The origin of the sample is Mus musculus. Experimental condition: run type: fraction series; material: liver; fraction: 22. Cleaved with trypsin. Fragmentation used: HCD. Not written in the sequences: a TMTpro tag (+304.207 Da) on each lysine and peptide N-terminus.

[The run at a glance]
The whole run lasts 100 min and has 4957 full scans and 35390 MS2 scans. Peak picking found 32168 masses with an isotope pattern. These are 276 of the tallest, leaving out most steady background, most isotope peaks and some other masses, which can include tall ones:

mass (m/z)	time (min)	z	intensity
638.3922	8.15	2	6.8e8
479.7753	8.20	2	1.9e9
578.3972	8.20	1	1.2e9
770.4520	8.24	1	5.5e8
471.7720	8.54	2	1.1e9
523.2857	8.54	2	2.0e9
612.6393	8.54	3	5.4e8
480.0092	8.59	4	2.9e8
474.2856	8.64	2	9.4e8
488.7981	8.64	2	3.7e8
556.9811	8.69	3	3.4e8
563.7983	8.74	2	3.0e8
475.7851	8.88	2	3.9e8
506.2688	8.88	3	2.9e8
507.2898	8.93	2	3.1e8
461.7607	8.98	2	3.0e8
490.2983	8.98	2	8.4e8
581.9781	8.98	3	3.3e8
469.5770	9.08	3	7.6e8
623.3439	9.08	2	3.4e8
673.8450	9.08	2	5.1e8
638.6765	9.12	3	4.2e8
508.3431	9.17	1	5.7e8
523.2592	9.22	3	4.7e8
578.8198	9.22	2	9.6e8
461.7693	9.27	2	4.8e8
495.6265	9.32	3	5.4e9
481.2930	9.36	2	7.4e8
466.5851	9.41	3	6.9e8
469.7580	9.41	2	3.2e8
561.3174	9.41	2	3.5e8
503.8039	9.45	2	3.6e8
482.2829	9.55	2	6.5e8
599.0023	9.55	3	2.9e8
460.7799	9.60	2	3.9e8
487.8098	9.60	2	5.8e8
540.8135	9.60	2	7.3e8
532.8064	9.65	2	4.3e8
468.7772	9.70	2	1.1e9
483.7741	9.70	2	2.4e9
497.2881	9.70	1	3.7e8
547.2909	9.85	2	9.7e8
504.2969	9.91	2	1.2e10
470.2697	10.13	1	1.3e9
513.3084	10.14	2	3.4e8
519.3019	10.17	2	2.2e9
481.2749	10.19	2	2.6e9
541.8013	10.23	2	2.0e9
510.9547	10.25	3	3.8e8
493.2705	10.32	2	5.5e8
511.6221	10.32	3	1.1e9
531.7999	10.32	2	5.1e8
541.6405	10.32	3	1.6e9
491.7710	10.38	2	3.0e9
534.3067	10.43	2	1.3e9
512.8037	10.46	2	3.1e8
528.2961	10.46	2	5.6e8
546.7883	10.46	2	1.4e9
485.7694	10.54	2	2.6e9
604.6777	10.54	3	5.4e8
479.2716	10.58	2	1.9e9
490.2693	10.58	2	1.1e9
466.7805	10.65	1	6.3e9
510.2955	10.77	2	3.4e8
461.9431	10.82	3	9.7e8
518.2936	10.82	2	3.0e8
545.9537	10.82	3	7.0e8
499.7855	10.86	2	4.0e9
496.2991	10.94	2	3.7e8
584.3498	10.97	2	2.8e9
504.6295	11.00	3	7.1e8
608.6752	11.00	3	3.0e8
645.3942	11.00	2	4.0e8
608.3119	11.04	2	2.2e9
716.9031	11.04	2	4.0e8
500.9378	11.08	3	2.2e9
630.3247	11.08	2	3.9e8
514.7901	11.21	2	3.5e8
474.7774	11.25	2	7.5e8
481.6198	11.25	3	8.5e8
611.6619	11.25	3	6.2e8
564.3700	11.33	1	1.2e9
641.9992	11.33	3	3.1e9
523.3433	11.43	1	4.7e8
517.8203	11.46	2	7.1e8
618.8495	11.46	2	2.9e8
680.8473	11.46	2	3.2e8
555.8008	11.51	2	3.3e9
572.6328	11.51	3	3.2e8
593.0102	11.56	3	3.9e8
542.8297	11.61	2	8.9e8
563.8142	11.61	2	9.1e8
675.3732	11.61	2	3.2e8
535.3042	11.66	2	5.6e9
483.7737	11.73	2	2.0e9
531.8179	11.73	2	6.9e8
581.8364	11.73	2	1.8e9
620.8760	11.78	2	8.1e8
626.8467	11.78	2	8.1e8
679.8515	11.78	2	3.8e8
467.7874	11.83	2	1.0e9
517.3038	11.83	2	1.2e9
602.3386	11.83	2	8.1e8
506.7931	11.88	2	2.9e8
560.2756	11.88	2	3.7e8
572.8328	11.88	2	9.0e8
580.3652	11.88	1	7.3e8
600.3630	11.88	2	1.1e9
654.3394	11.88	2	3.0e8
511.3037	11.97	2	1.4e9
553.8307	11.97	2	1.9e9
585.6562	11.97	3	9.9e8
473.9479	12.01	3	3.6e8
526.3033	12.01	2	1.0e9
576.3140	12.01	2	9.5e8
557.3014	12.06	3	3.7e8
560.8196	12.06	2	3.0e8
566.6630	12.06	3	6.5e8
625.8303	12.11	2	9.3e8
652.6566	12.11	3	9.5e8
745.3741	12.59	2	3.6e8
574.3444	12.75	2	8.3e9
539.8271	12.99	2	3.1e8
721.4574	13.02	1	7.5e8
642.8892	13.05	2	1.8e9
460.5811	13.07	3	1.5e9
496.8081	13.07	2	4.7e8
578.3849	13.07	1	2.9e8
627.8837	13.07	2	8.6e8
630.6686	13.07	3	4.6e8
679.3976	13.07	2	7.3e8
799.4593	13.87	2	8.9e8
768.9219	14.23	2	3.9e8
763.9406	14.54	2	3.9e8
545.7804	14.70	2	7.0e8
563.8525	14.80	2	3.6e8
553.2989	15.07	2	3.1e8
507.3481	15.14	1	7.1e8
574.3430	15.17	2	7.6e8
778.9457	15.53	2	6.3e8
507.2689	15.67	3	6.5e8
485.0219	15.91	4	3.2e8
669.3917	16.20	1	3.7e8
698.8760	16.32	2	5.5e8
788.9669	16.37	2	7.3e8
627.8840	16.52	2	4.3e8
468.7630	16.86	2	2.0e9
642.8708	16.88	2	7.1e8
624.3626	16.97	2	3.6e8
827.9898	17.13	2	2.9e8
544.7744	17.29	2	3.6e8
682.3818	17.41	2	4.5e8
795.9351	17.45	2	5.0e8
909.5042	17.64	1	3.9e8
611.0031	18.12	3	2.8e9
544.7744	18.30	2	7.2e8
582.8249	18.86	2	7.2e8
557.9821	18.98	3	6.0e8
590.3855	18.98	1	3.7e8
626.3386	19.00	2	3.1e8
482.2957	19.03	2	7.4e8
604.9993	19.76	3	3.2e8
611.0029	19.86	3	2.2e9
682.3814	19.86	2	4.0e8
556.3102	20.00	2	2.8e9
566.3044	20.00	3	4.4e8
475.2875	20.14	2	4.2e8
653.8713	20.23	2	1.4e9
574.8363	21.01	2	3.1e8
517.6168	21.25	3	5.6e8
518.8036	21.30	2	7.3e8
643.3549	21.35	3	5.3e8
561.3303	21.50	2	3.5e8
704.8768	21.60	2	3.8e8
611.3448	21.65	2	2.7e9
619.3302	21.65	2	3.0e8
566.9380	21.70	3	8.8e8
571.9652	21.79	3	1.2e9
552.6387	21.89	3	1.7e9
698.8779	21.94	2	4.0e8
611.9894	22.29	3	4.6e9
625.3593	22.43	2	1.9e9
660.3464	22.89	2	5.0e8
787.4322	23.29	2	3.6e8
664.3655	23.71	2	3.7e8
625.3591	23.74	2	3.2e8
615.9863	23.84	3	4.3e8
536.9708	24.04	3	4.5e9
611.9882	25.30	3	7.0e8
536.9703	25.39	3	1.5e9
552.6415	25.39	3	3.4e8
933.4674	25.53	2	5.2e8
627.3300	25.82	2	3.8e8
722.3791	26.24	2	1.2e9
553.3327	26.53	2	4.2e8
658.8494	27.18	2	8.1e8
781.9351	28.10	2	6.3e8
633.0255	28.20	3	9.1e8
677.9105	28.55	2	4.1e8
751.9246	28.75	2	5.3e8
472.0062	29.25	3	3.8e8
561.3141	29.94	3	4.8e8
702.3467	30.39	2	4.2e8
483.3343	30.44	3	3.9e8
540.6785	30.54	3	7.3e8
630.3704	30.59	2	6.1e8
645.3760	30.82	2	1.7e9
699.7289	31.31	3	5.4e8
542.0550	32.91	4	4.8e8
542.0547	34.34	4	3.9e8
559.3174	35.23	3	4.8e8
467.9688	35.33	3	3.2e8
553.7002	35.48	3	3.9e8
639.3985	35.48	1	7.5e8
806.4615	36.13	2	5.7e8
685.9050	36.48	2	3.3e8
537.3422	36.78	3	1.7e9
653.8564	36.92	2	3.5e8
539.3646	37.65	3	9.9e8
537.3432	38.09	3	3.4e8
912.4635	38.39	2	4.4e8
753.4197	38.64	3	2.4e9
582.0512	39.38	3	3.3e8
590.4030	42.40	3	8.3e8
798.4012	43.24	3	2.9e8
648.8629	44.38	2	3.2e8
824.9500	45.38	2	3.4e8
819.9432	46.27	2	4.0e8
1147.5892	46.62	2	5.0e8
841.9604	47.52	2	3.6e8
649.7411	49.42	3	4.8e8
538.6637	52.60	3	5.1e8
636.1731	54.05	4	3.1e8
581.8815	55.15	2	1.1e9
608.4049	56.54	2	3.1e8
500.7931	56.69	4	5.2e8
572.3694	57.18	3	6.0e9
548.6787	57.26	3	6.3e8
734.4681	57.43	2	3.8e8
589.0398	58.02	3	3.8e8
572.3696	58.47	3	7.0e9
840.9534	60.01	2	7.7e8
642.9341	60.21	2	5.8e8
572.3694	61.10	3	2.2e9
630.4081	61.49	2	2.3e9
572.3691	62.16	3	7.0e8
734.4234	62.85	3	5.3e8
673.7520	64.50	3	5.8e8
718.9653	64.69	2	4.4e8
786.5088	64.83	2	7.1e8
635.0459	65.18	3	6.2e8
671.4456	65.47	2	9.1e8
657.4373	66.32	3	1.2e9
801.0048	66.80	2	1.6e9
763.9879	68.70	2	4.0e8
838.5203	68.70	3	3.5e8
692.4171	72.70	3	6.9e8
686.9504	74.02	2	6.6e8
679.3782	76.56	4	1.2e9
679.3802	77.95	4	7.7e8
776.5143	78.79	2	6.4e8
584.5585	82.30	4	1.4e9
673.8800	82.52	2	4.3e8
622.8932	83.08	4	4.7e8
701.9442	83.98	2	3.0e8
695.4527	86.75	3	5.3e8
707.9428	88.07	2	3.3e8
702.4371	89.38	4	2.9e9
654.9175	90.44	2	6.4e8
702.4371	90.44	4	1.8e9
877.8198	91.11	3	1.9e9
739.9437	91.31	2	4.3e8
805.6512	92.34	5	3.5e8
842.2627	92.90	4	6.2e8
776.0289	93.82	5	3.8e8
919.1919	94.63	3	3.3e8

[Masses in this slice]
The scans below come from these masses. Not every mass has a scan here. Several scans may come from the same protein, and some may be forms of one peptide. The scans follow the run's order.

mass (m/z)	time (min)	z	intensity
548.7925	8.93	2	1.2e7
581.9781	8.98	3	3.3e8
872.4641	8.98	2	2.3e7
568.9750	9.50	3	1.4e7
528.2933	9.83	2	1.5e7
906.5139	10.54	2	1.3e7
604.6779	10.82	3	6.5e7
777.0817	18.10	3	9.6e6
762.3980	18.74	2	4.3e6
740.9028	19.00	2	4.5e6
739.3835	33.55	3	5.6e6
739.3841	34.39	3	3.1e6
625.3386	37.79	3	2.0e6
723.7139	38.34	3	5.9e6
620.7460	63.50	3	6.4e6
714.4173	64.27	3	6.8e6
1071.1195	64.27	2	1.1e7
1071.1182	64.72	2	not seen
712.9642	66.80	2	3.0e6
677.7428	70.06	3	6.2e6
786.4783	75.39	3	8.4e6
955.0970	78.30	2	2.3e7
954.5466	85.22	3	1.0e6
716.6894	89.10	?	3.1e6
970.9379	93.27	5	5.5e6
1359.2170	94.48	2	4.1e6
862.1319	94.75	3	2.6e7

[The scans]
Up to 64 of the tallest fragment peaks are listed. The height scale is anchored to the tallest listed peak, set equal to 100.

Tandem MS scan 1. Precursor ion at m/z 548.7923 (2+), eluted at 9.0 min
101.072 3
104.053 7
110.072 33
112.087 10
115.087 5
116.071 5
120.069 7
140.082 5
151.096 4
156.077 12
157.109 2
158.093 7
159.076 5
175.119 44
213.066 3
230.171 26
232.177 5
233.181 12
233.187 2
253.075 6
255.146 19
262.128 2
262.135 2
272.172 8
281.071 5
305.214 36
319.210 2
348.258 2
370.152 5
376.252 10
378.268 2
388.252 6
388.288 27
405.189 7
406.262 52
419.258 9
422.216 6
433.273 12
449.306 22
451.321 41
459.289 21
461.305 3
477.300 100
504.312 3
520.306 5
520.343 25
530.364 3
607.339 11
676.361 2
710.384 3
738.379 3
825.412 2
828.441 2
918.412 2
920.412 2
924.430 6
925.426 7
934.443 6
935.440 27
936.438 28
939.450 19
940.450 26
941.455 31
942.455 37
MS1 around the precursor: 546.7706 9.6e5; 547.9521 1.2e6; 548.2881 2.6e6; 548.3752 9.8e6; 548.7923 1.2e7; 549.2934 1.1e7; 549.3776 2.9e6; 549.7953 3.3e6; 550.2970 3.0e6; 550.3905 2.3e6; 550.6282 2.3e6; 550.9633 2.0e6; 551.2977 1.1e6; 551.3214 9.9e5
Ranked matches:
1. NTSMSPR: fairly high
Source protein: Ubiquitin-conjugating enzyme E2 J1 (Ube2j1, Q9JJZ4)
Peak annotations:
m/z 104.053: imm. M
m/z 112.087: imm. R-NH3
m/z 157.109: y1-H2O
m/z 158.093: y1-NH3
m/z 175.119: y1
m/z 255.146: y2-NH3
m/z 272.172: y2
m/z 305.214: tag ion
m/z 419.258: b1
m/z 520.306: b2
m/z 607.339: b3
m/z 710.384: a4
m/z 738.379: b4
m/z 825.412: b5

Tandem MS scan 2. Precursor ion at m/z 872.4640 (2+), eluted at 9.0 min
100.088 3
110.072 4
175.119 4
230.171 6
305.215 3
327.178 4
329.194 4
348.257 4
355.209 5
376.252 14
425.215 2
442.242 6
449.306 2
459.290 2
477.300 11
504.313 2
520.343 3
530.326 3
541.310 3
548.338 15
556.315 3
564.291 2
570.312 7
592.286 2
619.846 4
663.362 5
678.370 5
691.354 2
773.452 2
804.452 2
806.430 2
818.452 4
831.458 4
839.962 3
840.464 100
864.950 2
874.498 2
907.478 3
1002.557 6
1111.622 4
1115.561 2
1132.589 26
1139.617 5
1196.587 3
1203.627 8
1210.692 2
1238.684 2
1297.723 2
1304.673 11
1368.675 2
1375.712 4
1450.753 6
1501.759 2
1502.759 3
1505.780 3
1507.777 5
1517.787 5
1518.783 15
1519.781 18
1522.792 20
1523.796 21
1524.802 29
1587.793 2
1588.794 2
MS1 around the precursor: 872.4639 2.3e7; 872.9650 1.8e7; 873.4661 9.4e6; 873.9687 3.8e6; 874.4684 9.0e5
Ranked matches:
1. ATAPQTQHVSPM(ox)R: high
Source protein: Elongation factor 1-delta (Eef1d, P57776)
Peak annotations:
m/z 110.072: imm. H
m/z 175.119: y1
m/z 305.215: tag ion
m/z 348.257: a1
m/z 355.209: y3-CH4SO
m/z 376.252: b1
m/z 442.242: y4-CH4SO
m/z 449.306: a2
m/z 459.290: b2-H2O
m/z 477.300: b2
m/z 520.343: a3
m/z 530.326: b3-H2O
m/z 541.310: y5-CH4SO
m/z 548.338: b3
m/z 570.312: b8^2+
m/z 592.286: internal-PQTQH
m/z 619.846: b9^2+
m/z 663.362: b10^2+
m/z 678.370: y6-CH4SO
m/z 691.354: internal-PQTQHV
m/z 773.452: b5
m/z 806.430: y7-CH4SO
m/z 840.464: prec-CH4SO^2+
m/z 874.498: b6
m/z 907.478: y8-CH4SO
m/z 1002.557: b7
m/z 1111.622: a8
m/z 1132.589: y10-CH4SO
m/z 1139.617: b8
m/z 1196.587: y10
m/z 1203.627: y11-CH4SO
m/z 1210.692: a9
m/z 1238.684: b9
m/z 1304.673: y12-CH4SO
m/z 1368.675: y12

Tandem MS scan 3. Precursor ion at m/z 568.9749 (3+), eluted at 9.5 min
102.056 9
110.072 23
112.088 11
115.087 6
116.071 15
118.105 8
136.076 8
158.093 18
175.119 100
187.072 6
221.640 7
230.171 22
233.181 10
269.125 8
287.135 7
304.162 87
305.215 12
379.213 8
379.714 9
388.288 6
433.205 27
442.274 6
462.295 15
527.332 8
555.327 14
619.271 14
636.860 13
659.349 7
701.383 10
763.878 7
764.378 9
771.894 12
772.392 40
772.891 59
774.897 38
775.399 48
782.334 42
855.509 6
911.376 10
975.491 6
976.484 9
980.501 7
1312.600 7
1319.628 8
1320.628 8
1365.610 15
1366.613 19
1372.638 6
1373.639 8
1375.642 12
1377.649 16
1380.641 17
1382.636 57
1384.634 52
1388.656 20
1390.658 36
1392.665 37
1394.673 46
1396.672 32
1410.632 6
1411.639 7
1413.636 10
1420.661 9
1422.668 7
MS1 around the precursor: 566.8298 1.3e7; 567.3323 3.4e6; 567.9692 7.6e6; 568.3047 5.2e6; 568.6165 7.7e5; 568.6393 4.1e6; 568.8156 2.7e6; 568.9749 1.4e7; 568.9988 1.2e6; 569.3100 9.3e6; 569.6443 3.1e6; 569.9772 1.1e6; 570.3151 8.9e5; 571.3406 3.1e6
Ranked matches:
1. GKEYGEEER: high
Source protein: DnaJ homolog subfamily C member 25 (Dnajc25, A2ALW5)
Peak annotations:
m/z 102.056: imm. E
m/z 112.088: imm. R-NH3
m/z 136.076: imm. Y
m/z 158.093: y1-NH3
m/z 175.119: y1
m/z 287.135: y2-NH3
m/z 304.162: y2
m/z 305.215: tag ion
m/z 433.205: y3
m/z 462.295: b3^2+
m/z 619.271: y5
m/z 636.860: b6^2+
m/z 701.383: b7^2+
m/z 782.334: y6
m/z 911.376: y7

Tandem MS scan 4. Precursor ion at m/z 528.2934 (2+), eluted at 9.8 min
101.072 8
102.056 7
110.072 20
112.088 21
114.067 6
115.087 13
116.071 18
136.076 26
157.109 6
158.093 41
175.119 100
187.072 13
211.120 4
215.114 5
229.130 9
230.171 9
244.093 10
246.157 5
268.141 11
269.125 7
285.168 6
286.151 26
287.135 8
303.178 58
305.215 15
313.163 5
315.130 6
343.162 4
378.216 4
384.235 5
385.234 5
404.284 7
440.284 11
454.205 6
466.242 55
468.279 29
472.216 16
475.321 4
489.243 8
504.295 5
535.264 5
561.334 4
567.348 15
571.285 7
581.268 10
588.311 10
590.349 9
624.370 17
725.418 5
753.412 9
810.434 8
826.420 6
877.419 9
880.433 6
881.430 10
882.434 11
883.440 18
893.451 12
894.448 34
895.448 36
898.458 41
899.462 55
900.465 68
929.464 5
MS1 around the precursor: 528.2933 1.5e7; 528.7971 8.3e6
Ranked matches:
1. YVGEGAR: fairly high
Source protein: 26S proteasome regulatory subunit 7 (Psmc2, P46471)
Peak annotations:
m/z 102.056: imm. E
m/z 112.088: imm. R-NH3
m/z 136.076: imm. Y
m/z 157.109: y1-H2O
m/z 158.093: y1-NH3
m/z 175.119: y1
m/z 229.130: y2-NH3
m/z 244.093: internal-GEG
m/z 246.157: y2
m/z 285.168: y3-H2O
m/z 286.151: y3-NH3
m/z 303.178: y3
m/z 305.215: tag ion
m/z 315.130: internal-GEGA
m/z 343.162: internal-VGEG
m/z 440.284: a1
m/z 468.279: b1
m/z 472.216: y5-NH3
m/z 489.243: y5
m/z 567.348: b2
m/z 571.285: y6-NH3
m/z 588.311: y6
m/z 624.370: b3
m/z 725.418: a4
m/z 753.412: b4
m/z 810.434: b5

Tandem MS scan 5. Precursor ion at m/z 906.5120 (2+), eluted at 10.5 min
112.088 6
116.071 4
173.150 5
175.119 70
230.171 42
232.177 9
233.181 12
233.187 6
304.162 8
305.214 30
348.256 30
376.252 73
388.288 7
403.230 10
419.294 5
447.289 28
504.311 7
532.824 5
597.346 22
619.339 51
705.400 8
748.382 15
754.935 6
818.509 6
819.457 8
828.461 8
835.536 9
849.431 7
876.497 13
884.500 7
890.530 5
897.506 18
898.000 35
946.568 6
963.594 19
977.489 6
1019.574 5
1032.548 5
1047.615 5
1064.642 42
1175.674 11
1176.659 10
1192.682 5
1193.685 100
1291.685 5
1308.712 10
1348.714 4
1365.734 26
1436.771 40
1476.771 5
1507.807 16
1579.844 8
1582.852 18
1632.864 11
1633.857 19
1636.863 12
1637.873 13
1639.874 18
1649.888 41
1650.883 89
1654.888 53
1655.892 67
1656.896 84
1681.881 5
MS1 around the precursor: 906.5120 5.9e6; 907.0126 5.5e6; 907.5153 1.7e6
Ranked matches:
1. AAGDETGAKVER: high
Source protein: Small ribosomal subunit protein eS1 (Rps3a, P97351)
Peak annotations:
m/z 112.088: imm. R-NH3
m/z 175.119: y1
m/z 304.162: y2
m/z 305.214: tag ion
m/z 348.256: a1
m/z 376.252: b1
m/z 403.230: y3
m/z 419.294: a2
m/z 447.289: b2
m/z 504.311: b3
m/z 532.824: y7^2+
m/z 597.346: y8^2+
m/z 619.339: b4
m/z 705.400: b9^2+
m/z 748.382: b5
m/z 754.935: b10^2+
m/z 818.509: y4-NH3
m/z 819.457: b11^2+
m/z 835.536: y4
m/z 849.431: b6
m/z 897.506: prec-H2O^2+
m/z 898.000: prec-NH3^2+
m/z 946.568: y6-NH3
m/z 963.594: y6
m/z 977.489: b8
m/z 1047.615: y7-NH3
m/z 1064.642: y7
m/z 1175.674: y8-H2O
m/z 1176.659: y8-NH3
m/z 1193.685: y8
m/z 1291.685: y9-NH3
m/z 1308.712: y9
m/z 1348.714: y10-NH3
m/z 1365.734: y10
m/z 1436.771: y11

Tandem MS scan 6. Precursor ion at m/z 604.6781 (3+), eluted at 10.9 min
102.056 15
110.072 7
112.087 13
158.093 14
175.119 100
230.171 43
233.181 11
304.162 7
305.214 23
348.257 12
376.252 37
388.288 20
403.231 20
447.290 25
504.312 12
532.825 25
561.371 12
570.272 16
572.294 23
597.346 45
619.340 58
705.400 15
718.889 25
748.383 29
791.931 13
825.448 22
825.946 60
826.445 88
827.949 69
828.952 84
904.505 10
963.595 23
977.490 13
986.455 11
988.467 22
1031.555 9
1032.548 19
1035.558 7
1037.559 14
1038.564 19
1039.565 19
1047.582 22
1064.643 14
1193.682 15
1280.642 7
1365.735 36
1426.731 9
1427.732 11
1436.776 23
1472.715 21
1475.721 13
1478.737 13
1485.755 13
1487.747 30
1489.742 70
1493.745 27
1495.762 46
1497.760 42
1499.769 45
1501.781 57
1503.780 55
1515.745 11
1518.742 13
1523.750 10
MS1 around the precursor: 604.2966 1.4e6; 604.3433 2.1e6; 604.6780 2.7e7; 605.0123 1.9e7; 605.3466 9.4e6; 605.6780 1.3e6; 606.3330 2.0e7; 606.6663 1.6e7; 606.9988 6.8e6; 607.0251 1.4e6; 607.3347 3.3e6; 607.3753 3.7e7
Same neutral mass as scan 5, in a different charge state and at about the same time. The peaks in common include scan 5's y3, y6, y7, y7^2+, y8, y8^2+, y10 and y11.
Ranked matches:
1. AAGDETGAKVER: high
Source protein: Small ribosomal subunit protein eS1 (Rps3a, P97351)
Peak annotations:
m/z 102.056: imm. E
m/z 112.087: imm. R-NH3
m/z 158.093: y1-NH3
m/z 175.119: y1
m/z 304.162: y2
m/z 305.214: tag ion
m/z 348.257: a1
m/z 376.252: b1
m/z 403.231: y3
m/z 447.290: b2
m/z 504.312: b3
m/z 532.825: y7^2+
m/z 561.371: internal-GAK
m/z 597.346: y8^2+
m/z 619.340: b4
m/z 705.400: b9^2+
m/z 718.889: y11^2+
m/z 748.383: b5
m/z 963.595: y6
m/z 977.490: b8
m/z 1064.643: y7
m/z 1193.682: y8
m/z 1365.735: y10
m/z 1436.776: y11

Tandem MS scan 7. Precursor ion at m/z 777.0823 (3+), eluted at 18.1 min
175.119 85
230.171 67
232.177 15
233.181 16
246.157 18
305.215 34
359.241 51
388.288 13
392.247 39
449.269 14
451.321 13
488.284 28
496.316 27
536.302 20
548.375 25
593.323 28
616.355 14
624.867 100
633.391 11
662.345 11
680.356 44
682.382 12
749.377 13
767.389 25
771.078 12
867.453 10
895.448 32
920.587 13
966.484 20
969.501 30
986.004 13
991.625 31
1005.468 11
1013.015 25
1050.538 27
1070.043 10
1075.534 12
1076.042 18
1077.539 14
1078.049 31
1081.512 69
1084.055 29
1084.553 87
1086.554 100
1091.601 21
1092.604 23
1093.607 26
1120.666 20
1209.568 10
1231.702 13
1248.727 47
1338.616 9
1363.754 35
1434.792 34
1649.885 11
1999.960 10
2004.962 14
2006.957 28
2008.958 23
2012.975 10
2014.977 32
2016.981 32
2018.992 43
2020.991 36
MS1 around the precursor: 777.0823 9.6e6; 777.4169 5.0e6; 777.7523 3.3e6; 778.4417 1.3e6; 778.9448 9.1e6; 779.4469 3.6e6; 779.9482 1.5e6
Ranked matches:
1. SGSGSSQADQEAKELAR: high
Source protein: Ubiquitin-conjugating enzyme E2 J1 (Ube2j1, Q9JJZ4)
Peak annotations:
m/z 175.119: y1
m/z 246.157: y2
m/z 305.215: tag ion
m/z 359.241: y3
m/z 392.247: b1
m/z 449.269: b2
m/z 488.284: y4
m/z 496.316: y6^2+
m/z 536.302: b3
m/z 593.323: b4
m/z 616.355: y8-NH3^2+
m/z 624.867: y8^2+
m/z 633.391: internal-EAK
m/z 662.345: b5-H2O
m/z 680.356: b5
m/z 682.382: y9^2+
m/z 749.377: b6-H2O
m/z 767.389: b6
m/z 771.078: prec-H2O^3+
m/z 867.453: a7
m/z 895.448: b7
m/z 920.587: y5
m/z 966.484: b8
m/z 969.501: y16^2+
m/z 986.004: b14^2+
m/z 991.625: y6
m/z 1081.512: b9
m/z 1120.666: y7
m/z 1209.568: b10
m/z 1231.702: y8-NH3
m/z 1248.727: y8
m/z 1338.616: b11
m/z 1363.754: y9
m/z 1434.792: y10
m/z 1649.885: y12

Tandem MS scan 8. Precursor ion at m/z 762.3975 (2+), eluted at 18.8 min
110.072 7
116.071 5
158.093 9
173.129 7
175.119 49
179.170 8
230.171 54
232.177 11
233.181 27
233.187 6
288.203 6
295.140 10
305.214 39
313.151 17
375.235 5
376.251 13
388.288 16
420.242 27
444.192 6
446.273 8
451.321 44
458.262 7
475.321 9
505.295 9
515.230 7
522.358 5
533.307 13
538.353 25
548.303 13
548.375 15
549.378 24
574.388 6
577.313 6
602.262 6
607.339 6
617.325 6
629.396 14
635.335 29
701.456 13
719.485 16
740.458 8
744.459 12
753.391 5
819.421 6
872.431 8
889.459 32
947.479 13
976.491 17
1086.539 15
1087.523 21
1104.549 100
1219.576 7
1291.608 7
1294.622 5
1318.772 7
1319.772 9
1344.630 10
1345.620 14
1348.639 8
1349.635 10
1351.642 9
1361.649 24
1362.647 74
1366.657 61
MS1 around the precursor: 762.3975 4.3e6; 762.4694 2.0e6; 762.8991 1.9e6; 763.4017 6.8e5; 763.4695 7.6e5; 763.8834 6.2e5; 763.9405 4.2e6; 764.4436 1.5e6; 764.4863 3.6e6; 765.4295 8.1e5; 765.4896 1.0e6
Ranked matches:
1. DQSPSQMASLR: high
Source protein: Heme oxygenase 1 (Hmox1, P14901)
Peak annotations:
m/z 158.093: y1-NH3
m/z 175.119: y1
m/z 288.203: y2
m/z 295.140: internal-QSP-H2O
m/z 305.214: tag ion
m/z 313.151: internal-QSP
m/z 375.235: y3
m/z 420.242: b1
m/z 444.192: internal-PSQM
m/z 446.273: y4
m/z 515.230: internal-PSQMA
m/z 548.303: b2
m/z 577.313: y5
m/z 602.262: internal-PSQMAS
m/z 607.339: a3
m/z 617.325: b3-H2O
m/z 635.335: b3
m/z 753.391: prec-H2O^2+
m/z 819.421: b5
m/z 872.431: y8-NH3
m/z 889.459: y8
m/z 947.479: b6
m/z 976.491: y9
m/z 1086.539: y10-H2O
m/z 1087.523: y10-NH3
m/z 1104.549: y10

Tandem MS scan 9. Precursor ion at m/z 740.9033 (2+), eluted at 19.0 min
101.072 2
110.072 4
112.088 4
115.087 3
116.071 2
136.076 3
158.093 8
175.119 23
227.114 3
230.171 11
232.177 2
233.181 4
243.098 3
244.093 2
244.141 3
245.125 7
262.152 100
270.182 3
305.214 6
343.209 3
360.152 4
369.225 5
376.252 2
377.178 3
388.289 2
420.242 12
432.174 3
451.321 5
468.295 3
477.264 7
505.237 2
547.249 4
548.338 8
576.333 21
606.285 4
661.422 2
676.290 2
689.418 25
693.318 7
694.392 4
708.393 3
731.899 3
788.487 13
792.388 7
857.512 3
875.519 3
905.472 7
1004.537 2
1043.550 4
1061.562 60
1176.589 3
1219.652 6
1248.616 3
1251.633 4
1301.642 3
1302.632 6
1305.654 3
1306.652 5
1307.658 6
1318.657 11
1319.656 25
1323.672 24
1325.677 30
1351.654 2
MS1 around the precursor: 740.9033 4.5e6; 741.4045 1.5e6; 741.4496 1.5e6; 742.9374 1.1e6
Ranked matches:
1. DGVLVSTQDSR: high
Source protein: Roundabout homolog 1 (Robo1, O89026)
Peak annotations:
m/z 101.072: imm. Q
m/z 112.088: imm. R-NH3
m/z 158.093: y1-NH3
m/z 175.119: y1
m/z 244.093: internal-QD
m/z 244.141: y2-H2O
m/z 245.125: y2-NH3
m/z 262.152: y2
m/z 270.182: internal-GVL
m/z 305.214: tag ion
m/z 360.152: y3-NH3
m/z 377.178: y3
m/z 420.242: b1
m/z 432.174: internal-STQD
m/z 477.264: b2
m/z 505.237: y4
m/z 548.338: a3
m/z 576.333: b3
m/z 606.285: y5
m/z 661.422: a4
m/z 676.290: y6-NH3
m/z 689.418: b4
m/z 693.318: y6
m/z 731.899: prec-H2O^2+
m/z 788.487: b5
m/z 792.388: y7
m/z 857.512: b6-H2O
m/z 875.519: b6
m/z 905.472: y8
m/z 1004.537: y9
m/z 1043.550: y10-H2O
m/z 1061.562: y10
m/z 1219.652: b9

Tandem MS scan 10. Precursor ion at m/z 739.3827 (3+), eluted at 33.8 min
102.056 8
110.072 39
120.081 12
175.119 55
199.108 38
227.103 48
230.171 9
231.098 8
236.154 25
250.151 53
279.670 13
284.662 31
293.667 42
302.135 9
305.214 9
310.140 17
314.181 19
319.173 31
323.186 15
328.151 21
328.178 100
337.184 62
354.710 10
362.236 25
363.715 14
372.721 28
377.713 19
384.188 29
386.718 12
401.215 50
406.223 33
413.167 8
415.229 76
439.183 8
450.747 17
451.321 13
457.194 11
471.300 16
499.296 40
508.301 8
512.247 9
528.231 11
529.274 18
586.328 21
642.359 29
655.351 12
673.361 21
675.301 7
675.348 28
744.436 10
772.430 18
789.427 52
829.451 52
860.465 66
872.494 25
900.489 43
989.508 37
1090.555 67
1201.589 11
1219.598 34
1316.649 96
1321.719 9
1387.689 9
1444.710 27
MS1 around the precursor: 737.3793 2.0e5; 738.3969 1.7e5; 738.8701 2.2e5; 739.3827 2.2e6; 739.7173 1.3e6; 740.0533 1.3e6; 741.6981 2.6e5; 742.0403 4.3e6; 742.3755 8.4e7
Ranked matches:
1. GHSSVGAPETEAFLQPER: high
Source protein: ATP-binding cassette sub-family C member 6 (Abcc6, Q9R1S7)
Peak annotations:
m/z 102.056: imm. E
m/z 110.072: imm. H
m/z 120.081: imm. F
m/z 175.119: y1
m/z 199.108: internal-PE-CO
m/z 227.103: internal-PE
m/z 231.098: internal-ET
m/z 250.151: b2^2+
m/z 284.662: b3-H2O^2+
m/z 293.667: b3^2+
m/z 302.135: internal-TEA
m/z 305.214: tag ion
m/z 310.140: internal-PET-H2O
m/z 328.151: internal-PET
m/z 328.178: b4-H2O^2+
m/z 337.184: b4^2+
m/z 362.236: b1
m/z 377.713: b5-H2O^2+
m/z 384.188: y3-NH3
m/z 386.718: b5^2+
m/z 401.215: y3
m/z 406.223: b6-H2O^2+
m/z 415.229: b6^2+
m/z 450.747: b7^2+
m/z 457.194: internal-PETE
m/z 471.300: a2
m/z 499.296: b2
m/z 512.247: y4-NH3
m/z 528.231: internal-PETEA
m/z 529.274: y4
m/z 586.328: b3
m/z 642.359: y5
m/z 655.351: b4-H2O
m/z 673.361: b4
m/z 675.301: internal-PETEAF
m/z 744.436: a5
m/z 772.430: b5
m/z 789.427: y6
m/z 829.451: b6
m/z 860.465: y7
m/z 872.494: a7
m/z 900.489: b7
m/z 989.508: y8
m/z 1090.555: y9
m/z 1201.589: y10-H2O
m/z 1219.598: y10
m/z 1316.649: y11
m/z 1387.689: y12
m/z 1444.710: y13

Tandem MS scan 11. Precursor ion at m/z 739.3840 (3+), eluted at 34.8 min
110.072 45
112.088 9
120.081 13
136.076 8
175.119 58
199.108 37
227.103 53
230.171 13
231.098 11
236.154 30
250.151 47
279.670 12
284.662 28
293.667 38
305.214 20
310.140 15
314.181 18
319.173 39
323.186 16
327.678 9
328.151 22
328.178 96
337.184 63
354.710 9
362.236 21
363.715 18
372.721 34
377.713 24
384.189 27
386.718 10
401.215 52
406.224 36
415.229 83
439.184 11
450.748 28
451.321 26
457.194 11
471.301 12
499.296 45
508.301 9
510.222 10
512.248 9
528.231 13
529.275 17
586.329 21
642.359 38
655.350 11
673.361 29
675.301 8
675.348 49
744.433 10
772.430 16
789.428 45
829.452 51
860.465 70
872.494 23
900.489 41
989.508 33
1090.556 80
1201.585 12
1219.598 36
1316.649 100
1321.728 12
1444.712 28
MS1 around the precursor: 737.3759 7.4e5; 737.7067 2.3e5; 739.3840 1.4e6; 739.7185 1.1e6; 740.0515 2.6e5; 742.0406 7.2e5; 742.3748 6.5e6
The same precursor as scan 10. Shared peaks include that scan's y5, y6, y7, y8, y9, y10, y11 and y13.
Ranked matches:
1. GHSSVGAPETEAFLQPER: high
Source protein: ATP-binding cassette sub-family C member 6 (Abcc6, Q9R1S7)
Peak annotations:
m/z 110.072: imm. H
m/z 112.088: imm. R-NH3
m/z 120.081: imm. F
m/z 175.119: y1
m/z 199.108: internal-PE-CO
m/z 227.103: internal-PE
m/z 231.098: internal-ET
m/z 250.151: b2^2+
m/z 284.662: b3-H2O^2+
m/z 293.667: b3^2+
m/z 305.214: tag ion
m/z 310.140: internal-PET-H2O
m/z 328.151: internal-PET
m/z 328.178: b4-H2O^2+
m/z 337.184: b4^2+
m/z 362.236: b1
m/z 377.713: b5-H2O^2+
m/z 384.189: y3-NH3
m/z 386.718: b5^2+
m/z 401.215: y3
m/z 406.224: b6-H2O^2+
m/z 415.229: b6^2+
m/z 450.748: b7^2+
m/z 457.194: internal-PETE
m/z 471.301: a2
m/z 499.296: b2
m/z 512.248: y4-NH3
m/z 528.231: internal-PETEA
m/z 529.275: y4
m/z 586.329: b3
m/z 642.359: y5
m/z 655.350: b4-H2O
m/z 673.361: b4
m/z 675.301: internal-PETEAF
m/z 744.433: a5
m/z 772.430: b5
m/z 789.428: y6
m/z 829.452: b6
m/z 860.465: y7
m/z 872.494: a7
m/z 900.489: b7
m/z 989.508: y8
m/z 1090.556: y9
m/z 1201.585: y10-H2O
m/z 1219.598: y10
m/z 1316.649: y11
m/z 1444.712: y13

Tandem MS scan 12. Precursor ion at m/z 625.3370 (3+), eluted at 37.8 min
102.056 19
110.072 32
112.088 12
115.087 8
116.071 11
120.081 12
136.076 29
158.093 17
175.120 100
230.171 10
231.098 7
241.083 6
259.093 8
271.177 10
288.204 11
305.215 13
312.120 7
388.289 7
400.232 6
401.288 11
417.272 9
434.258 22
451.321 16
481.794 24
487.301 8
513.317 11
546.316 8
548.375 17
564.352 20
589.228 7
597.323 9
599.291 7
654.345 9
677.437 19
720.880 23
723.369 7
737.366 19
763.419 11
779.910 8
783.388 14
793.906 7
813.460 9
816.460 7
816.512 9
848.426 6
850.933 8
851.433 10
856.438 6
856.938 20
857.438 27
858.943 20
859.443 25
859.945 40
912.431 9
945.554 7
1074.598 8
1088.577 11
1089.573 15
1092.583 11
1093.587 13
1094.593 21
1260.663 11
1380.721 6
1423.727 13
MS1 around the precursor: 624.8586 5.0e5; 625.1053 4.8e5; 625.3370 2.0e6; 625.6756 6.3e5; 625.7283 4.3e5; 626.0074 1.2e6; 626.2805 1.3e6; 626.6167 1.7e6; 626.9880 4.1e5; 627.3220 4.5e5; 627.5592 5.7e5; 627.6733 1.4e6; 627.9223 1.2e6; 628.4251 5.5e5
Ranked matches:
1. EYGEEERLYIIR: fairly high
Source protein: DnaJ homolog subfamily C member 25 (Dnajc25, A2ALW5)
Peak annotations:
m/z 102.056: imm. E
m/z 112.088: imm. R-NH3
m/z 136.076: imm. Y
m/z 158.093: y1-NH3
m/z 175.120: y1
m/z 231.098: internal-EE-CO
m/z 241.083: internal-EE-H2O
m/z 259.093: internal-EE
m/z 271.177: y2-NH3
m/z 288.204: y2
m/z 305.215: tag ion
m/z 401.288: y3
m/z 417.272: y6^2+
m/z 434.258: b1
m/z 481.794: y7^2+
m/z 546.316: y8^2+
m/z 564.352: y4
m/z 597.323: b2
m/z 599.291: b7^2+
m/z 654.345: b3
m/z 677.437: y5
m/z 720.880: y11^2+
m/z 737.366: b9^2+
m/z 783.388: b4
m/z 793.906: b10^2+
m/z 816.512: y6-NH3
m/z 912.431: b5
m/z 945.554: y7-NH3
m/z 1074.598: y8-NH3
m/z 1260.663: y10-NH3
m/z 1423.727: y11-NH3

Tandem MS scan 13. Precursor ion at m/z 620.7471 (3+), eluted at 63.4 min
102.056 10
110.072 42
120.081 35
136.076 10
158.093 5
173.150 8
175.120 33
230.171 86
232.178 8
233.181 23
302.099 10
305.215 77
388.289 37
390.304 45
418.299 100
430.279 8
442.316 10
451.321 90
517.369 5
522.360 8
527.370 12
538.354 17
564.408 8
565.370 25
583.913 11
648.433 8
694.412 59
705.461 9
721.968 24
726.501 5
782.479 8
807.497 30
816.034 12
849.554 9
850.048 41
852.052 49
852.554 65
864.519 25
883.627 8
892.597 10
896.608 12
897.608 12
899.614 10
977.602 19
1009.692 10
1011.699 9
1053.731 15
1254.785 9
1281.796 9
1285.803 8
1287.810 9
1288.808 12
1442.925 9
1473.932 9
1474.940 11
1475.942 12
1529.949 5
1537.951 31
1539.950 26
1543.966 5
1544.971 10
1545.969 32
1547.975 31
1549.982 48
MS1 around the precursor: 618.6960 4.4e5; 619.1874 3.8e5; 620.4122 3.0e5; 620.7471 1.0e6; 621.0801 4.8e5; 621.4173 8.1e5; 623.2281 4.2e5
Ranked matches:
1. IFELGLKK: high
Source protein: Cleavage stimulation factor subunit 3 (Cstf3, Q99LI7)
Peak annotations:
m/z 102.056: imm. E
m/z 120.081: imm. F
m/z 305.215: tag ion
m/z 390.304: a1
m/z 418.299: b1
m/z 442.316: y2^2+
m/z 451.321: y1
m/z 527.370: y4^2+
m/z 565.370: b2
m/z 583.913: y5^2+
m/z 648.433: y6^2+
m/z 694.412: b3
m/z 705.461: b7^2+
m/z 721.968: y7^2+
m/z 807.497: b4
m/z 864.519: b5
m/z 883.627: y2
m/z 977.602: b6
m/z 1053.731: y4
m/z 1442.925: y7

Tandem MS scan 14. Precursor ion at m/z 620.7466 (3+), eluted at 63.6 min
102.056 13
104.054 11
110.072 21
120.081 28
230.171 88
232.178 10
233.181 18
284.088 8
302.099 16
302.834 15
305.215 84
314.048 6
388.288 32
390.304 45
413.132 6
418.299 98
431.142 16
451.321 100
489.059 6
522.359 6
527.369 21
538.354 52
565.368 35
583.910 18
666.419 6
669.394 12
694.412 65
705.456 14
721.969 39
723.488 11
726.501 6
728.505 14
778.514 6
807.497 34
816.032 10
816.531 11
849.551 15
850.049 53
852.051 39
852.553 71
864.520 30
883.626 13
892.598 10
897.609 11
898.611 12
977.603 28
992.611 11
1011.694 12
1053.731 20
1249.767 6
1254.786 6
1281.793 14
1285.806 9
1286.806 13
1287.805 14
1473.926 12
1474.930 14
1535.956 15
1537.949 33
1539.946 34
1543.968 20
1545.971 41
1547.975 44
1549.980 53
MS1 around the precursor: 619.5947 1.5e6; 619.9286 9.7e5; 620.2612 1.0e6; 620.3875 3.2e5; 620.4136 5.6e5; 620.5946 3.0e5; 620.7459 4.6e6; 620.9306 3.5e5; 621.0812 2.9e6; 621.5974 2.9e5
Same precursor as scan 13 and at about the same time. Recurring here: that scan's b6, b7^2+, y1, y2, y4, y4^2+, y5^2+ and y7^2+.
Ranked matches:
1. IFELGLKK: high
Source protein: Cleavage stimulation factor subunit 3 (Cstf3, Q99LI7)
Peak annotations:
m/z 102.056: imm. E
m/z 120.081: imm. F
m/z 305.215: tag ion
m/z 390.304: a1
m/z 418.299: b1
m/z 451.321: y1
m/z 527.369: y4^2+
m/z 565.368: b2
m/z 583.910: y5^2+
m/z 666.419: a3
m/z 694.412: b3
m/z 705.456: b7^2+
m/z 721.969: y7^2+
m/z 807.497: b4
m/z 864.520: b5
m/z 883.626: y2
m/z 977.603: b6
m/z 1053.731: y4

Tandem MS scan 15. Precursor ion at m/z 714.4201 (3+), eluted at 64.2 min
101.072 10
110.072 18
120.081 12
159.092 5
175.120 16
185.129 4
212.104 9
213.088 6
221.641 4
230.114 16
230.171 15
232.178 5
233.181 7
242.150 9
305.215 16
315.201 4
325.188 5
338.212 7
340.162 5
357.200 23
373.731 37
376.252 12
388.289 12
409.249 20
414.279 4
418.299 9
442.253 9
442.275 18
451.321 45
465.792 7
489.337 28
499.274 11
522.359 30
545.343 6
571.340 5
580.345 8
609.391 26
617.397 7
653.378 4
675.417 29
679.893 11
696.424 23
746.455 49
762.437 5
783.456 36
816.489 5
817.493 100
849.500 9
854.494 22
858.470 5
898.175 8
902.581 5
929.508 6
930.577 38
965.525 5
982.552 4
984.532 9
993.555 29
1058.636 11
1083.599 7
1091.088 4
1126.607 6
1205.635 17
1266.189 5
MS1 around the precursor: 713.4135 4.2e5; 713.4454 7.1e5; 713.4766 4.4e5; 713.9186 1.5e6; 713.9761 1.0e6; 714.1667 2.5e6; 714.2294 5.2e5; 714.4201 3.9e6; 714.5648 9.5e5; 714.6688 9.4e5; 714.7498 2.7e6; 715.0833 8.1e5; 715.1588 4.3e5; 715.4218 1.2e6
Ranked matches:
1. AIWAALQTQASSSAK: fairly high
Source protein: UDP-glucose:glycoprotein glucosyltransferase 1 (Uggt1, Q6P5E4)
Peak annotations:
m/z 101.072: imm. Q
m/z 159.092: imm. W
m/z 185.129: internal-AL
m/z 212.104: internal-QT-H2O
m/z 230.114: internal-QT
m/z 242.150: internal-LQ
m/z 305.215: tag ion
m/z 376.252: b1
m/z 451.321: y1
m/z 489.337: b2
m/z 522.359: y2
m/z 609.391: y3
m/z 675.417: b3
m/z 696.424: y4
m/z 746.455: b4
m/z 783.456: y5
m/z 817.493: b5
m/z 854.494: y6
m/z 902.581: a6
m/z 930.577: b6
m/z 965.525: y7-NH3
m/z 982.552: y7
m/z 1058.636: b7
m/z 1083.599: y8

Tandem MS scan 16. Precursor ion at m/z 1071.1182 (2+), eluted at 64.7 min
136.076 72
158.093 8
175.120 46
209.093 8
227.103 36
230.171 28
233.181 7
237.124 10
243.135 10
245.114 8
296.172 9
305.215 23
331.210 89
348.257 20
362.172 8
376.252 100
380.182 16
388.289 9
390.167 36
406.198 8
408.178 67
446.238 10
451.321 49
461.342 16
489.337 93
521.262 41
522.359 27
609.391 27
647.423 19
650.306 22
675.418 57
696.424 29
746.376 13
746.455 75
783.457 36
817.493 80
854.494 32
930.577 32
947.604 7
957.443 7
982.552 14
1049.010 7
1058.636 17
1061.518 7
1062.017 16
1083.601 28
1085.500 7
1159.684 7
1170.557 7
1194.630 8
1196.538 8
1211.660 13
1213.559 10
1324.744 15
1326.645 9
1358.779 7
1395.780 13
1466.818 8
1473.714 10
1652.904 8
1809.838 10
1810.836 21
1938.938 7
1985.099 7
Same neutral mass as scan 15, at another charge. The peaks in common include scan 15's y1, y2, y3, y4, y5, y6, y7 and y8.
Ranked matches:
1. AIWAALQTQASSSAK: high
Source protein: UDP-glucose:glycoprotein glucosyltransferase 1 (Uggt1, Q6P5E4)
Peak annotations:
m/z 305.215: tag ion
m/z 348.257: a1
m/z 376.252: b1
m/z 451.321: y1
m/z 461.342: a2
m/z 489.337: b2
m/z 522.359: y2
m/z 609.391: y3
m/z 647.423: a3
m/z 675.418: b3
m/z 696.424: y4
m/z 746.455: b4
m/z 783.457: y5
m/z 817.493: b5
m/z 854.494: y6
m/z 930.577: b6
m/z 982.552: y7
m/z 1058.636: b7
m/z 1083.601: y8
m/z 1159.684: b8
m/z 1194.630: y9-NH3
m/z 1211.660: y9
m/z 1324.744: y10
m/z 1358.779: b10
m/z 1395.780: y11
m/z 1466.818: y12
m/z 1652.904: y13

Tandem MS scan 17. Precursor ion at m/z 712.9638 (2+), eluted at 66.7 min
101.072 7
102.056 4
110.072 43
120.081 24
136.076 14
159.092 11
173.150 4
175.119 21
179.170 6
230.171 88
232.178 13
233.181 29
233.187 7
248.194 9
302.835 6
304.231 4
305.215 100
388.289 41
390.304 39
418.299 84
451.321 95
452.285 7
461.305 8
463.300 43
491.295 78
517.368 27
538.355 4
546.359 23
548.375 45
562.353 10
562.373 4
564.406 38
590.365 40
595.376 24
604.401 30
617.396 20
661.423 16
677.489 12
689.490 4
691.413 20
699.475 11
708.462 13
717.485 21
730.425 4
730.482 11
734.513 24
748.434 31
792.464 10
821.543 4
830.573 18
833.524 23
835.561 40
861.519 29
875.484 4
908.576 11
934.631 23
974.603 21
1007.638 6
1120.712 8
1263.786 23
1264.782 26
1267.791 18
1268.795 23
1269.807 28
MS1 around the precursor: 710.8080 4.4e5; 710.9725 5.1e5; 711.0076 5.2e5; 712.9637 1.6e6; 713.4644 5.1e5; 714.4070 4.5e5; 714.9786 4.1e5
Ranked matches:
1. WVTGLLK: high
Source protein: Up-regulator of cell proliferation (Urgcp, Q5NCI0)
Peak annotations:
m/z 159.092: imm. W
m/z 305.215: tag ion
m/z 451.321: y1
m/z 463.300: a1
m/z 491.295: b1
m/z 562.373: a2
m/z 564.406: y2
m/z 590.365: b2
m/z 677.489: y3
m/z 691.413: b3
m/z 717.485: y4-NH3
m/z 730.425: b4-H2O
m/z 734.513: y4
m/z 748.434: b4
m/z 833.524: a5
m/z 835.561: y5
m/z 861.519: b5
m/z 934.631: y6
m/z 974.603: b6

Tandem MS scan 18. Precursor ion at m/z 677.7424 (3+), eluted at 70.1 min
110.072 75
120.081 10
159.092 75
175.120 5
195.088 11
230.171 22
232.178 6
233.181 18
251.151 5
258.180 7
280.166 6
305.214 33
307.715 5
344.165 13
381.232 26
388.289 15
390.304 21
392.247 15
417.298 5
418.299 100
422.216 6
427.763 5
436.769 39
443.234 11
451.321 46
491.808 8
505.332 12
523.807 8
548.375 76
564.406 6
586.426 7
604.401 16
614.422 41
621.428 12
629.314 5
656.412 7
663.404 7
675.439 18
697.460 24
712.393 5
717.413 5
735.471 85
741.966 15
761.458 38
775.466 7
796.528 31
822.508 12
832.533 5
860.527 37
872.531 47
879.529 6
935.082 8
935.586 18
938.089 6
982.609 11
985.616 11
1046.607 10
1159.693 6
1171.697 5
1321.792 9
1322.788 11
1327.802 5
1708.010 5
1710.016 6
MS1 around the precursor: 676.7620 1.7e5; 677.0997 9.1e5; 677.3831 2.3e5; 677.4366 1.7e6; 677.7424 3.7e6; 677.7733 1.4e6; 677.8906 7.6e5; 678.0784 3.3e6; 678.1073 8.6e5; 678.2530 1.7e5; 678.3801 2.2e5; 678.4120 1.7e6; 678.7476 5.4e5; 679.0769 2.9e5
Ranked matches:
1. LPVM(ox)VWIHGGGLK: high
Source protein: Carboxylesterase 1F (Ces1f, Q91WU0)
Peak annotations:
m/z 110.072: imm. H
m/z 159.092: imm. W
m/z 195.088: internal-HG
m/z 251.151: internal-IH
m/z 305.214: tag ion
m/z 344.165: internal-PVM(ox)
m/z 390.304: a1
m/z 418.299: b1
m/z 436.769: y6^2+
m/z 443.234: internal-PVM(ox)V
m/z 451.321: y1
m/z 564.406: y2
m/z 586.426: a3
m/z 604.401: y3-NH3
m/z 614.422: b3
m/z 621.428: y3
m/z 629.314: internal-PVM(ox)VW
m/z 656.412: prec-CH4SO^3+
m/z 697.460: b4-CH4SO
m/z 735.471: y5
m/z 761.458: b4
m/z 796.528: b5-CH4SO
m/z 832.533: a5
m/z 860.527: b5
m/z 872.531: y6
m/z 982.609: b6-CH4SO
m/z 985.616: y7
m/z 1046.607: b6
m/z 1159.693: b7
m/z 1171.697: y8
Probable co-eluting peptide: SIVAFLKDPK/3 at m/z 677.43, with b2 505.332, y2 548.375, y3 663.404, b4 675.439, b5 822.508, b6 935.586

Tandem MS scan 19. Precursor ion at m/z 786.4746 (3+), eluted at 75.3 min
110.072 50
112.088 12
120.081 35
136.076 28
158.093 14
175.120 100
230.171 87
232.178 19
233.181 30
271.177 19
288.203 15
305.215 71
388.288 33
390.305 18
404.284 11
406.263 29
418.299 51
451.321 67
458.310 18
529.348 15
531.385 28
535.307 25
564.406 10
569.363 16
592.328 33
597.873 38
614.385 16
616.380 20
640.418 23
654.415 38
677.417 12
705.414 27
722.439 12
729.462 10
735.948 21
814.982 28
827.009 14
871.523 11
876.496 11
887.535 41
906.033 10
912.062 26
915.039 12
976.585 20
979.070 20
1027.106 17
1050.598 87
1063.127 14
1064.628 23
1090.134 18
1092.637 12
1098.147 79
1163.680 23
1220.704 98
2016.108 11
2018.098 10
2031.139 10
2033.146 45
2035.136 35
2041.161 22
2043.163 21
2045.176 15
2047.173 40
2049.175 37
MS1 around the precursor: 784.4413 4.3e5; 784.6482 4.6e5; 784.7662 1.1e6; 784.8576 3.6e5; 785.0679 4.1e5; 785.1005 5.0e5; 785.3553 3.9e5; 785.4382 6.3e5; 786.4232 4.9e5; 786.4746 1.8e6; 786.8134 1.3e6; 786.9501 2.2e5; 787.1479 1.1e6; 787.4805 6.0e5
Ranked matches:
1. TEGLKGIYTGLSAGLLR: high
Source protein: Mitochondrial 2-oxoglutarate/malate carrier protein (Slc25a11, Q9CR62)
Peak annotations:
m/z 112.088: imm. R-NH3
m/z 136.076: imm. Y
m/z 158.093: y1-NH3
m/z 175.120: y1
m/z 271.177: y2-NH3
m/z 288.203: y2
m/z 305.215: tag ion
m/z 406.263: b1
m/z 458.310: y4
m/z 529.348: y5
m/z 535.307: b2
m/z 569.363: b5^2+
m/z 592.328: b3
m/z 597.873: b6^2+
m/z 616.380: y6
m/z 654.415: b7^2+
m/z 677.417: a4
m/z 705.414: b4
m/z 729.462: y7
m/z 735.948: b8^2+
m/z 814.982: b10^2+
m/z 827.009: y13^2+
m/z 871.523: b11^2+
m/z 887.535: y9
m/z 906.033: b12-H2O^2+
m/z 912.062: y15^2+
m/z 915.039: b12^2+
m/z 976.585: y16^2+
m/z 979.070: b14^2+
m/z 1027.106: b15-NH3^2+
m/z 1050.598: y10
m/z 1163.680: y11
m/z 1220.704: y12

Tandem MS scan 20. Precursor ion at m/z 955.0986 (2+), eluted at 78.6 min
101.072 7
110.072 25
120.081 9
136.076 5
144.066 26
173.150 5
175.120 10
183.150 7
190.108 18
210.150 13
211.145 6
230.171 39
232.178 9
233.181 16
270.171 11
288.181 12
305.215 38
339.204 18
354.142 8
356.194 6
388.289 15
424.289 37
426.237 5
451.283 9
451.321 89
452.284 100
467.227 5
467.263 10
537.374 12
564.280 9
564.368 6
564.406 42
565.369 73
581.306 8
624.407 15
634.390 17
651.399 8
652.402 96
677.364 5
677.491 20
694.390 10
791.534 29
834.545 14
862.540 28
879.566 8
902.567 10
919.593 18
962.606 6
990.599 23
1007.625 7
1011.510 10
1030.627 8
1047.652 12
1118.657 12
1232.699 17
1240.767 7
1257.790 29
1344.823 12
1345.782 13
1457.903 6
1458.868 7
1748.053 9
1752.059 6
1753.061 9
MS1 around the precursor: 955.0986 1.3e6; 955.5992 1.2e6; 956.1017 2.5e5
Ranked matches:
1. FLSPLQQNLLK: high
Source protein: UDP-glucose:glycoprotein glucosyltransferase 1 (Uggt1, Q6P5E4)
Peak annotations:
m/z 101.072: imm. Q
m/z 120.081: imm. F
m/z 183.150: internal-PL-CO
m/z 211.145: internal-PL
m/z 305.215: tag ion
m/z 339.204: internal-PLQ
m/z 356.194: internal-QNL
m/z 424.289: a1
m/z 426.237: internal-SPLQ
m/z 451.321: y1
m/z 452.284: b1
m/z 467.263: internal-PLQQ
m/z 537.374: a2
m/z 564.406: y2
m/z 565.369: b2
m/z 581.306: internal-PLQQN
m/z 624.407: a3
m/z 634.390: b3-H2O
m/z 652.402: b3
m/z 677.491: y3
m/z 694.390: internal-PLQQNL
m/z 791.534: y4
m/z 834.545: a5
m/z 862.540: b5
m/z 902.567: y5-NH3
m/z 919.593: y5
m/z 962.606: a6
m/z 990.599: b6
m/z 1030.627: y6-NH3
m/z 1047.652: y6
m/z 1118.657: b7
m/z 1232.699: b8
m/z 1240.767: y8-NH3
m/z 1257.790: y8
m/z 1344.823: y9
m/z 1345.782: b9
m/z 1457.903: y10
m/z 1458.868: b10

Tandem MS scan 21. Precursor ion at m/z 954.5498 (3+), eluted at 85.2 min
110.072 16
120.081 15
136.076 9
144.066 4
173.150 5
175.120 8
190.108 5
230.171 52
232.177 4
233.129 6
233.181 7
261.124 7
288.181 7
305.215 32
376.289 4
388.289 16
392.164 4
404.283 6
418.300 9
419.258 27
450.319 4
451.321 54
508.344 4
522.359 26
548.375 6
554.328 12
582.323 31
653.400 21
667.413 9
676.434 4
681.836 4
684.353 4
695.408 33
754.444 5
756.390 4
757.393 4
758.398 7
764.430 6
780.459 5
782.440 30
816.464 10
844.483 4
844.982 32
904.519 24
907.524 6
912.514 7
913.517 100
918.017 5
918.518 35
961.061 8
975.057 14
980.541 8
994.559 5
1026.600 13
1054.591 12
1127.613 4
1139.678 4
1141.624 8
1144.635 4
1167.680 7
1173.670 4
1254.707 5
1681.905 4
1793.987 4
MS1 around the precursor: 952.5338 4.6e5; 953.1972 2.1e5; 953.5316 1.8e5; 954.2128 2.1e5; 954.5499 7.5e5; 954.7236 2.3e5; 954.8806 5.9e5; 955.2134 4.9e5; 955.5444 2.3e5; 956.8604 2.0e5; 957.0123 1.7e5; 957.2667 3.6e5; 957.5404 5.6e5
Ranked matches:
1. NYLSPTFKEFIPYMAK: high
Source protein: UDP-glucose:glycoprotein glucosyltransferase 1 (Uggt1, Q6P5E4)
Peak annotations:
m/z 120.081: imm. F
m/z 136.076: imm. Y
m/z 233.129: internal-PY-CO
m/z 261.124: internal-PY
m/z 305.215: tag ion
m/z 392.164: internal-PYM
m/z 419.258: b1
m/z 451.321: y1
m/z 522.359: y2
m/z 554.328: a2
m/z 582.323: b2
m/z 653.400: y3
m/z 667.413: a3
m/z 695.408: b3
m/z 754.444: a4
m/z 764.430: b4-H2O
m/z 780.459: b8^2+
m/z 782.440: b4
m/z 816.464: y4
m/z 844.982: b9^2+
m/z 907.524: internal-PTFKE
m/z 913.517: y5
m/z 918.518: b10^2+
m/z 975.057: b11^2+
m/z 980.541: b6
m/z 1026.600: y6
m/z 1054.591: internal-PTFKEF
m/z 1127.613: b7
m/z 1173.670: y7

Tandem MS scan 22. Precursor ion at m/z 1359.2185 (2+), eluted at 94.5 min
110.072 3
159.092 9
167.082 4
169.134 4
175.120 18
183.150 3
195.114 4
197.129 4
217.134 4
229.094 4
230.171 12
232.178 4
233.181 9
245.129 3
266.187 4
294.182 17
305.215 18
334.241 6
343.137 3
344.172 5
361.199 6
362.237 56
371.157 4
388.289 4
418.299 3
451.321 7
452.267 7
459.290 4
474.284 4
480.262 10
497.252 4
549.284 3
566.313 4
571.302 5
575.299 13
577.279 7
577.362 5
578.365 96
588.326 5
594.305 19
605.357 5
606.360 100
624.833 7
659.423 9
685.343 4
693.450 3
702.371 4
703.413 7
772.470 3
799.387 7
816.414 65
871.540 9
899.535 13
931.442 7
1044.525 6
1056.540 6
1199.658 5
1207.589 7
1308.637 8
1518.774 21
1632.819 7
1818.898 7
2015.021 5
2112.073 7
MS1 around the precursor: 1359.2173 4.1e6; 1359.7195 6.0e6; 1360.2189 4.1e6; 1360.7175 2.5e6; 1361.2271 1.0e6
Ranked matches:
1. GPFPPVWNPITYLDNNNLWR: high
Source protein: Amine oxidase [flavin-containing] B (Maob, Q8BW75)
Peak annotations:
m/z 159.092: imm. W
m/z 169.134: internal-PV-CO
m/z 175.120: y1
m/z 195.114: internal-PP
m/z 197.129: internal-PV
m/z 217.134: internal-PF-CO
m/z 229.094: internal-NN
m/z 245.129: internal-PF
m/z 294.182: internal-PPV
m/z 305.215: tag ion
m/z 334.241: a1
m/z 343.137: internal-NNN
m/z 344.172: y2-NH3
m/z 361.199: y2
m/z 362.237: b1
m/z 459.290: b2
m/z 474.284: y3
m/z 480.262: internal-PPVW
m/z 497.252: internal-PVWN
m/z 571.302: y4-NH3
m/z 578.365: a3
m/z 588.326: y4
m/z 594.305: internal-PPVWN
m/z 606.360: b3
m/z 685.343: y5-NH3
m/z 702.371: y5
m/z 703.413: b4
m/z 799.387: y6-NH3
m/z 816.414: y6
m/z 871.540: a6
m/z 899.535: b6
m/z 931.442: y7
m/z 1044.525: y8
m/z 1056.540: y17^2+
m/z 1199.658: b8
m/z 1207.589: y9
m/z 1308.637: y10
m/z 1518.774: y12
m/z 1632.819: y13
m/z 1818.898: y14
m/z 2015.021: y16
m/z 2112.073: y17

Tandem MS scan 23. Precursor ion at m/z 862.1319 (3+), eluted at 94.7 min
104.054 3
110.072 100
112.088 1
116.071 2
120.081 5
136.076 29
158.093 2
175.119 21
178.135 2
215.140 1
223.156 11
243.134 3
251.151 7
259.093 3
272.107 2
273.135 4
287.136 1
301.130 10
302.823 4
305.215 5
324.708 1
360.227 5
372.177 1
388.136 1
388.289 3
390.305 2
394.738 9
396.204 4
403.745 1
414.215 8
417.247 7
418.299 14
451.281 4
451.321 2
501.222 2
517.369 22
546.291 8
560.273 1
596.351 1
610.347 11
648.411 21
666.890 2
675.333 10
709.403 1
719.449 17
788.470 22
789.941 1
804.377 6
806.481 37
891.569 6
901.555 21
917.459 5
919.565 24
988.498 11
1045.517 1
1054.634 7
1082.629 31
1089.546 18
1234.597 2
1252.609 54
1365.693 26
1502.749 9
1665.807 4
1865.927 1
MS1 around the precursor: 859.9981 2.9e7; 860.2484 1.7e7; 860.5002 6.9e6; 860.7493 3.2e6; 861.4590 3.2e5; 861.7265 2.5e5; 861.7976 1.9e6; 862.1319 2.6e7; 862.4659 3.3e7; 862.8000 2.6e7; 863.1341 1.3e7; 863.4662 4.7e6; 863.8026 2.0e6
Ranked matches:
1. LVMASLYHIYTALEEEIER: high
Source protein: Heme oxygenase 1 (Hmox1, P14901)
Peak annotations:
m/z 104.054: imm. M
m/z 110.072: imm. H
m/z 112.088: imm. R-NH3
m/z 136.076: imm. Y
m/z 158.093: y1-NH3
m/z 175.119: y1
m/z 215.140: internal-LE-CO
m/z 223.156: internal-HI-CO
m/z 243.134: internal-LE
m/z 251.151: internal-HI
m/z 259.093: internal-EE
m/z 273.135: internal-YH-CO
m/z 287.136: y2-NH3
m/z 301.130: internal-YH
m/z 305.215: tag ion
m/z 372.177: internal-LEE
m/z 388.136: internal-EEE
m/z 390.305: a1
m/z 414.215: internal-LYH
m/z 417.247: y3
m/z 418.299: b1
m/z 501.222: internal-LEEE
m/z 517.369: b2
m/z 546.291: y4
m/z 610.347: b8^2+
m/z 648.411: b3
m/z 666.890: b9^2+
m/z 675.333: y5
m/z 719.449: b4
m/z 788.470: b5-H2O
m/z 789.941: b11-H2O^2+
m/z 804.377: y6
m/z 806.481: b5
m/z 891.569: a6
m/z 901.555: b6-H2O
m/z 917.459: y7
m/z 919.565: b6
m/z 988.498: y8
m/z 1054.634: a7
m/z 1082.629: b7
m/z 1089.546: y9
m/z 1234.597: y10-H2O
m/z 1252.609: y10
m/z 1365.693: y11
m/z 1502.749: y12
m/z 1665.807: y13
m/z 1865.927: y15

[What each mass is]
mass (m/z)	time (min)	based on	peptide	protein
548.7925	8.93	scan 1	NTSMSPR	Ube2j1
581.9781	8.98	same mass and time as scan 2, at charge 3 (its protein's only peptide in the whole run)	ATAPQTQHVSPM(ox)R	Eef1d (rests on one peptide)
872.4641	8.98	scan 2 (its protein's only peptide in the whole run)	ATAPQTQHVSPM(ox)R	Eef1d (rests on one peptide)
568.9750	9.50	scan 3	GKEYGEEER	Dnajc25
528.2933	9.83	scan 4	YVGEGAR	Psmc2
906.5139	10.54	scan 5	AAGDETGAKVER	Rps3a
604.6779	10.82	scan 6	AAGDETGAKVER	Rps3a
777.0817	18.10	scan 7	SGSGSSQADQEAKELAR	Ube2j1
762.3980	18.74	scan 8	DQSPSQMASLR	Hmox1
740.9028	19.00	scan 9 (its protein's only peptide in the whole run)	DGVLVSTQDSR	Robo1 (rests on one peptide)
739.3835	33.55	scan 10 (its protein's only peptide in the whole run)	GHSSVGAPETEAFLQPER	Abcc6 (rests on one peptide)
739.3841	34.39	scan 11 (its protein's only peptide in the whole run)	GHSSVGAPETEAFLQPER	Abcc6 (rests on one peptide)
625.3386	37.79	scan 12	EYGEEERLYIIR	Dnajc25
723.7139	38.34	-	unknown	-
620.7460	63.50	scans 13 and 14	IFELGLKK	Cstf3
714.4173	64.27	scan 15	AIWAALQTQASSSAK	Uggt1
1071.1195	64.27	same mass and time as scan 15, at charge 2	AIWAALQTQASSSAK	Uggt1
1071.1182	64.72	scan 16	AIWAALQTQASSSAK	Uggt1
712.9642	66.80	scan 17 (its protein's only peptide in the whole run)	WVTGLLK	Urgcp (rests on one peptide)
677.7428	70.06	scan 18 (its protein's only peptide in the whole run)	LPVM(ox)VWIHGGGLK	Ces1f (rests on one peptide)
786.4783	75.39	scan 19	TEGLKGIYTGLSAGLLR	Slc25a11
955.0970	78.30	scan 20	FLSPLQQNLLK	Uggt1
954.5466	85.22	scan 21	NYLSPTFKEFIPYMAK	Uggt1
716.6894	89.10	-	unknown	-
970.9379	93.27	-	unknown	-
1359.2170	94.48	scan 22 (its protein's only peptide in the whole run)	GPFPPVWNPITYLDNNNLWR	Maob (rests on one peptide)
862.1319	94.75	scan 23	LVMASLYHIYTALEEEIER	Hmox1

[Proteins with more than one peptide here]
- Scans 1 and 7: 2 peptides of Ubiquitin-conjugating enzyme E2 J1 (Ube2j1, Q9JJZ4). These scans cover residues 165-181 and 247-253 of its 318 residues.
- Scans 3 and 12: 2 peptides of DnaJ homolog subfamily C member 25 (Dnajc25, A2ALW5). These scans cover residues 271-284 of its 357 residues.
- Scans 8 and 23: 2 peptides of Heme oxygenase 1 (Hmox1, P14901). These scans cover residues 49-67 and 227-237 of its 289 residues.
- Scans 15, 16, 20 and 21: 3 peptides of UDP-glucose:glycoprotein glucosyltransferase 1 (Uggt1, Q6P5E4). These scans cover residues 109-119, 813-827 and 1293-1308 of its 1551 residues.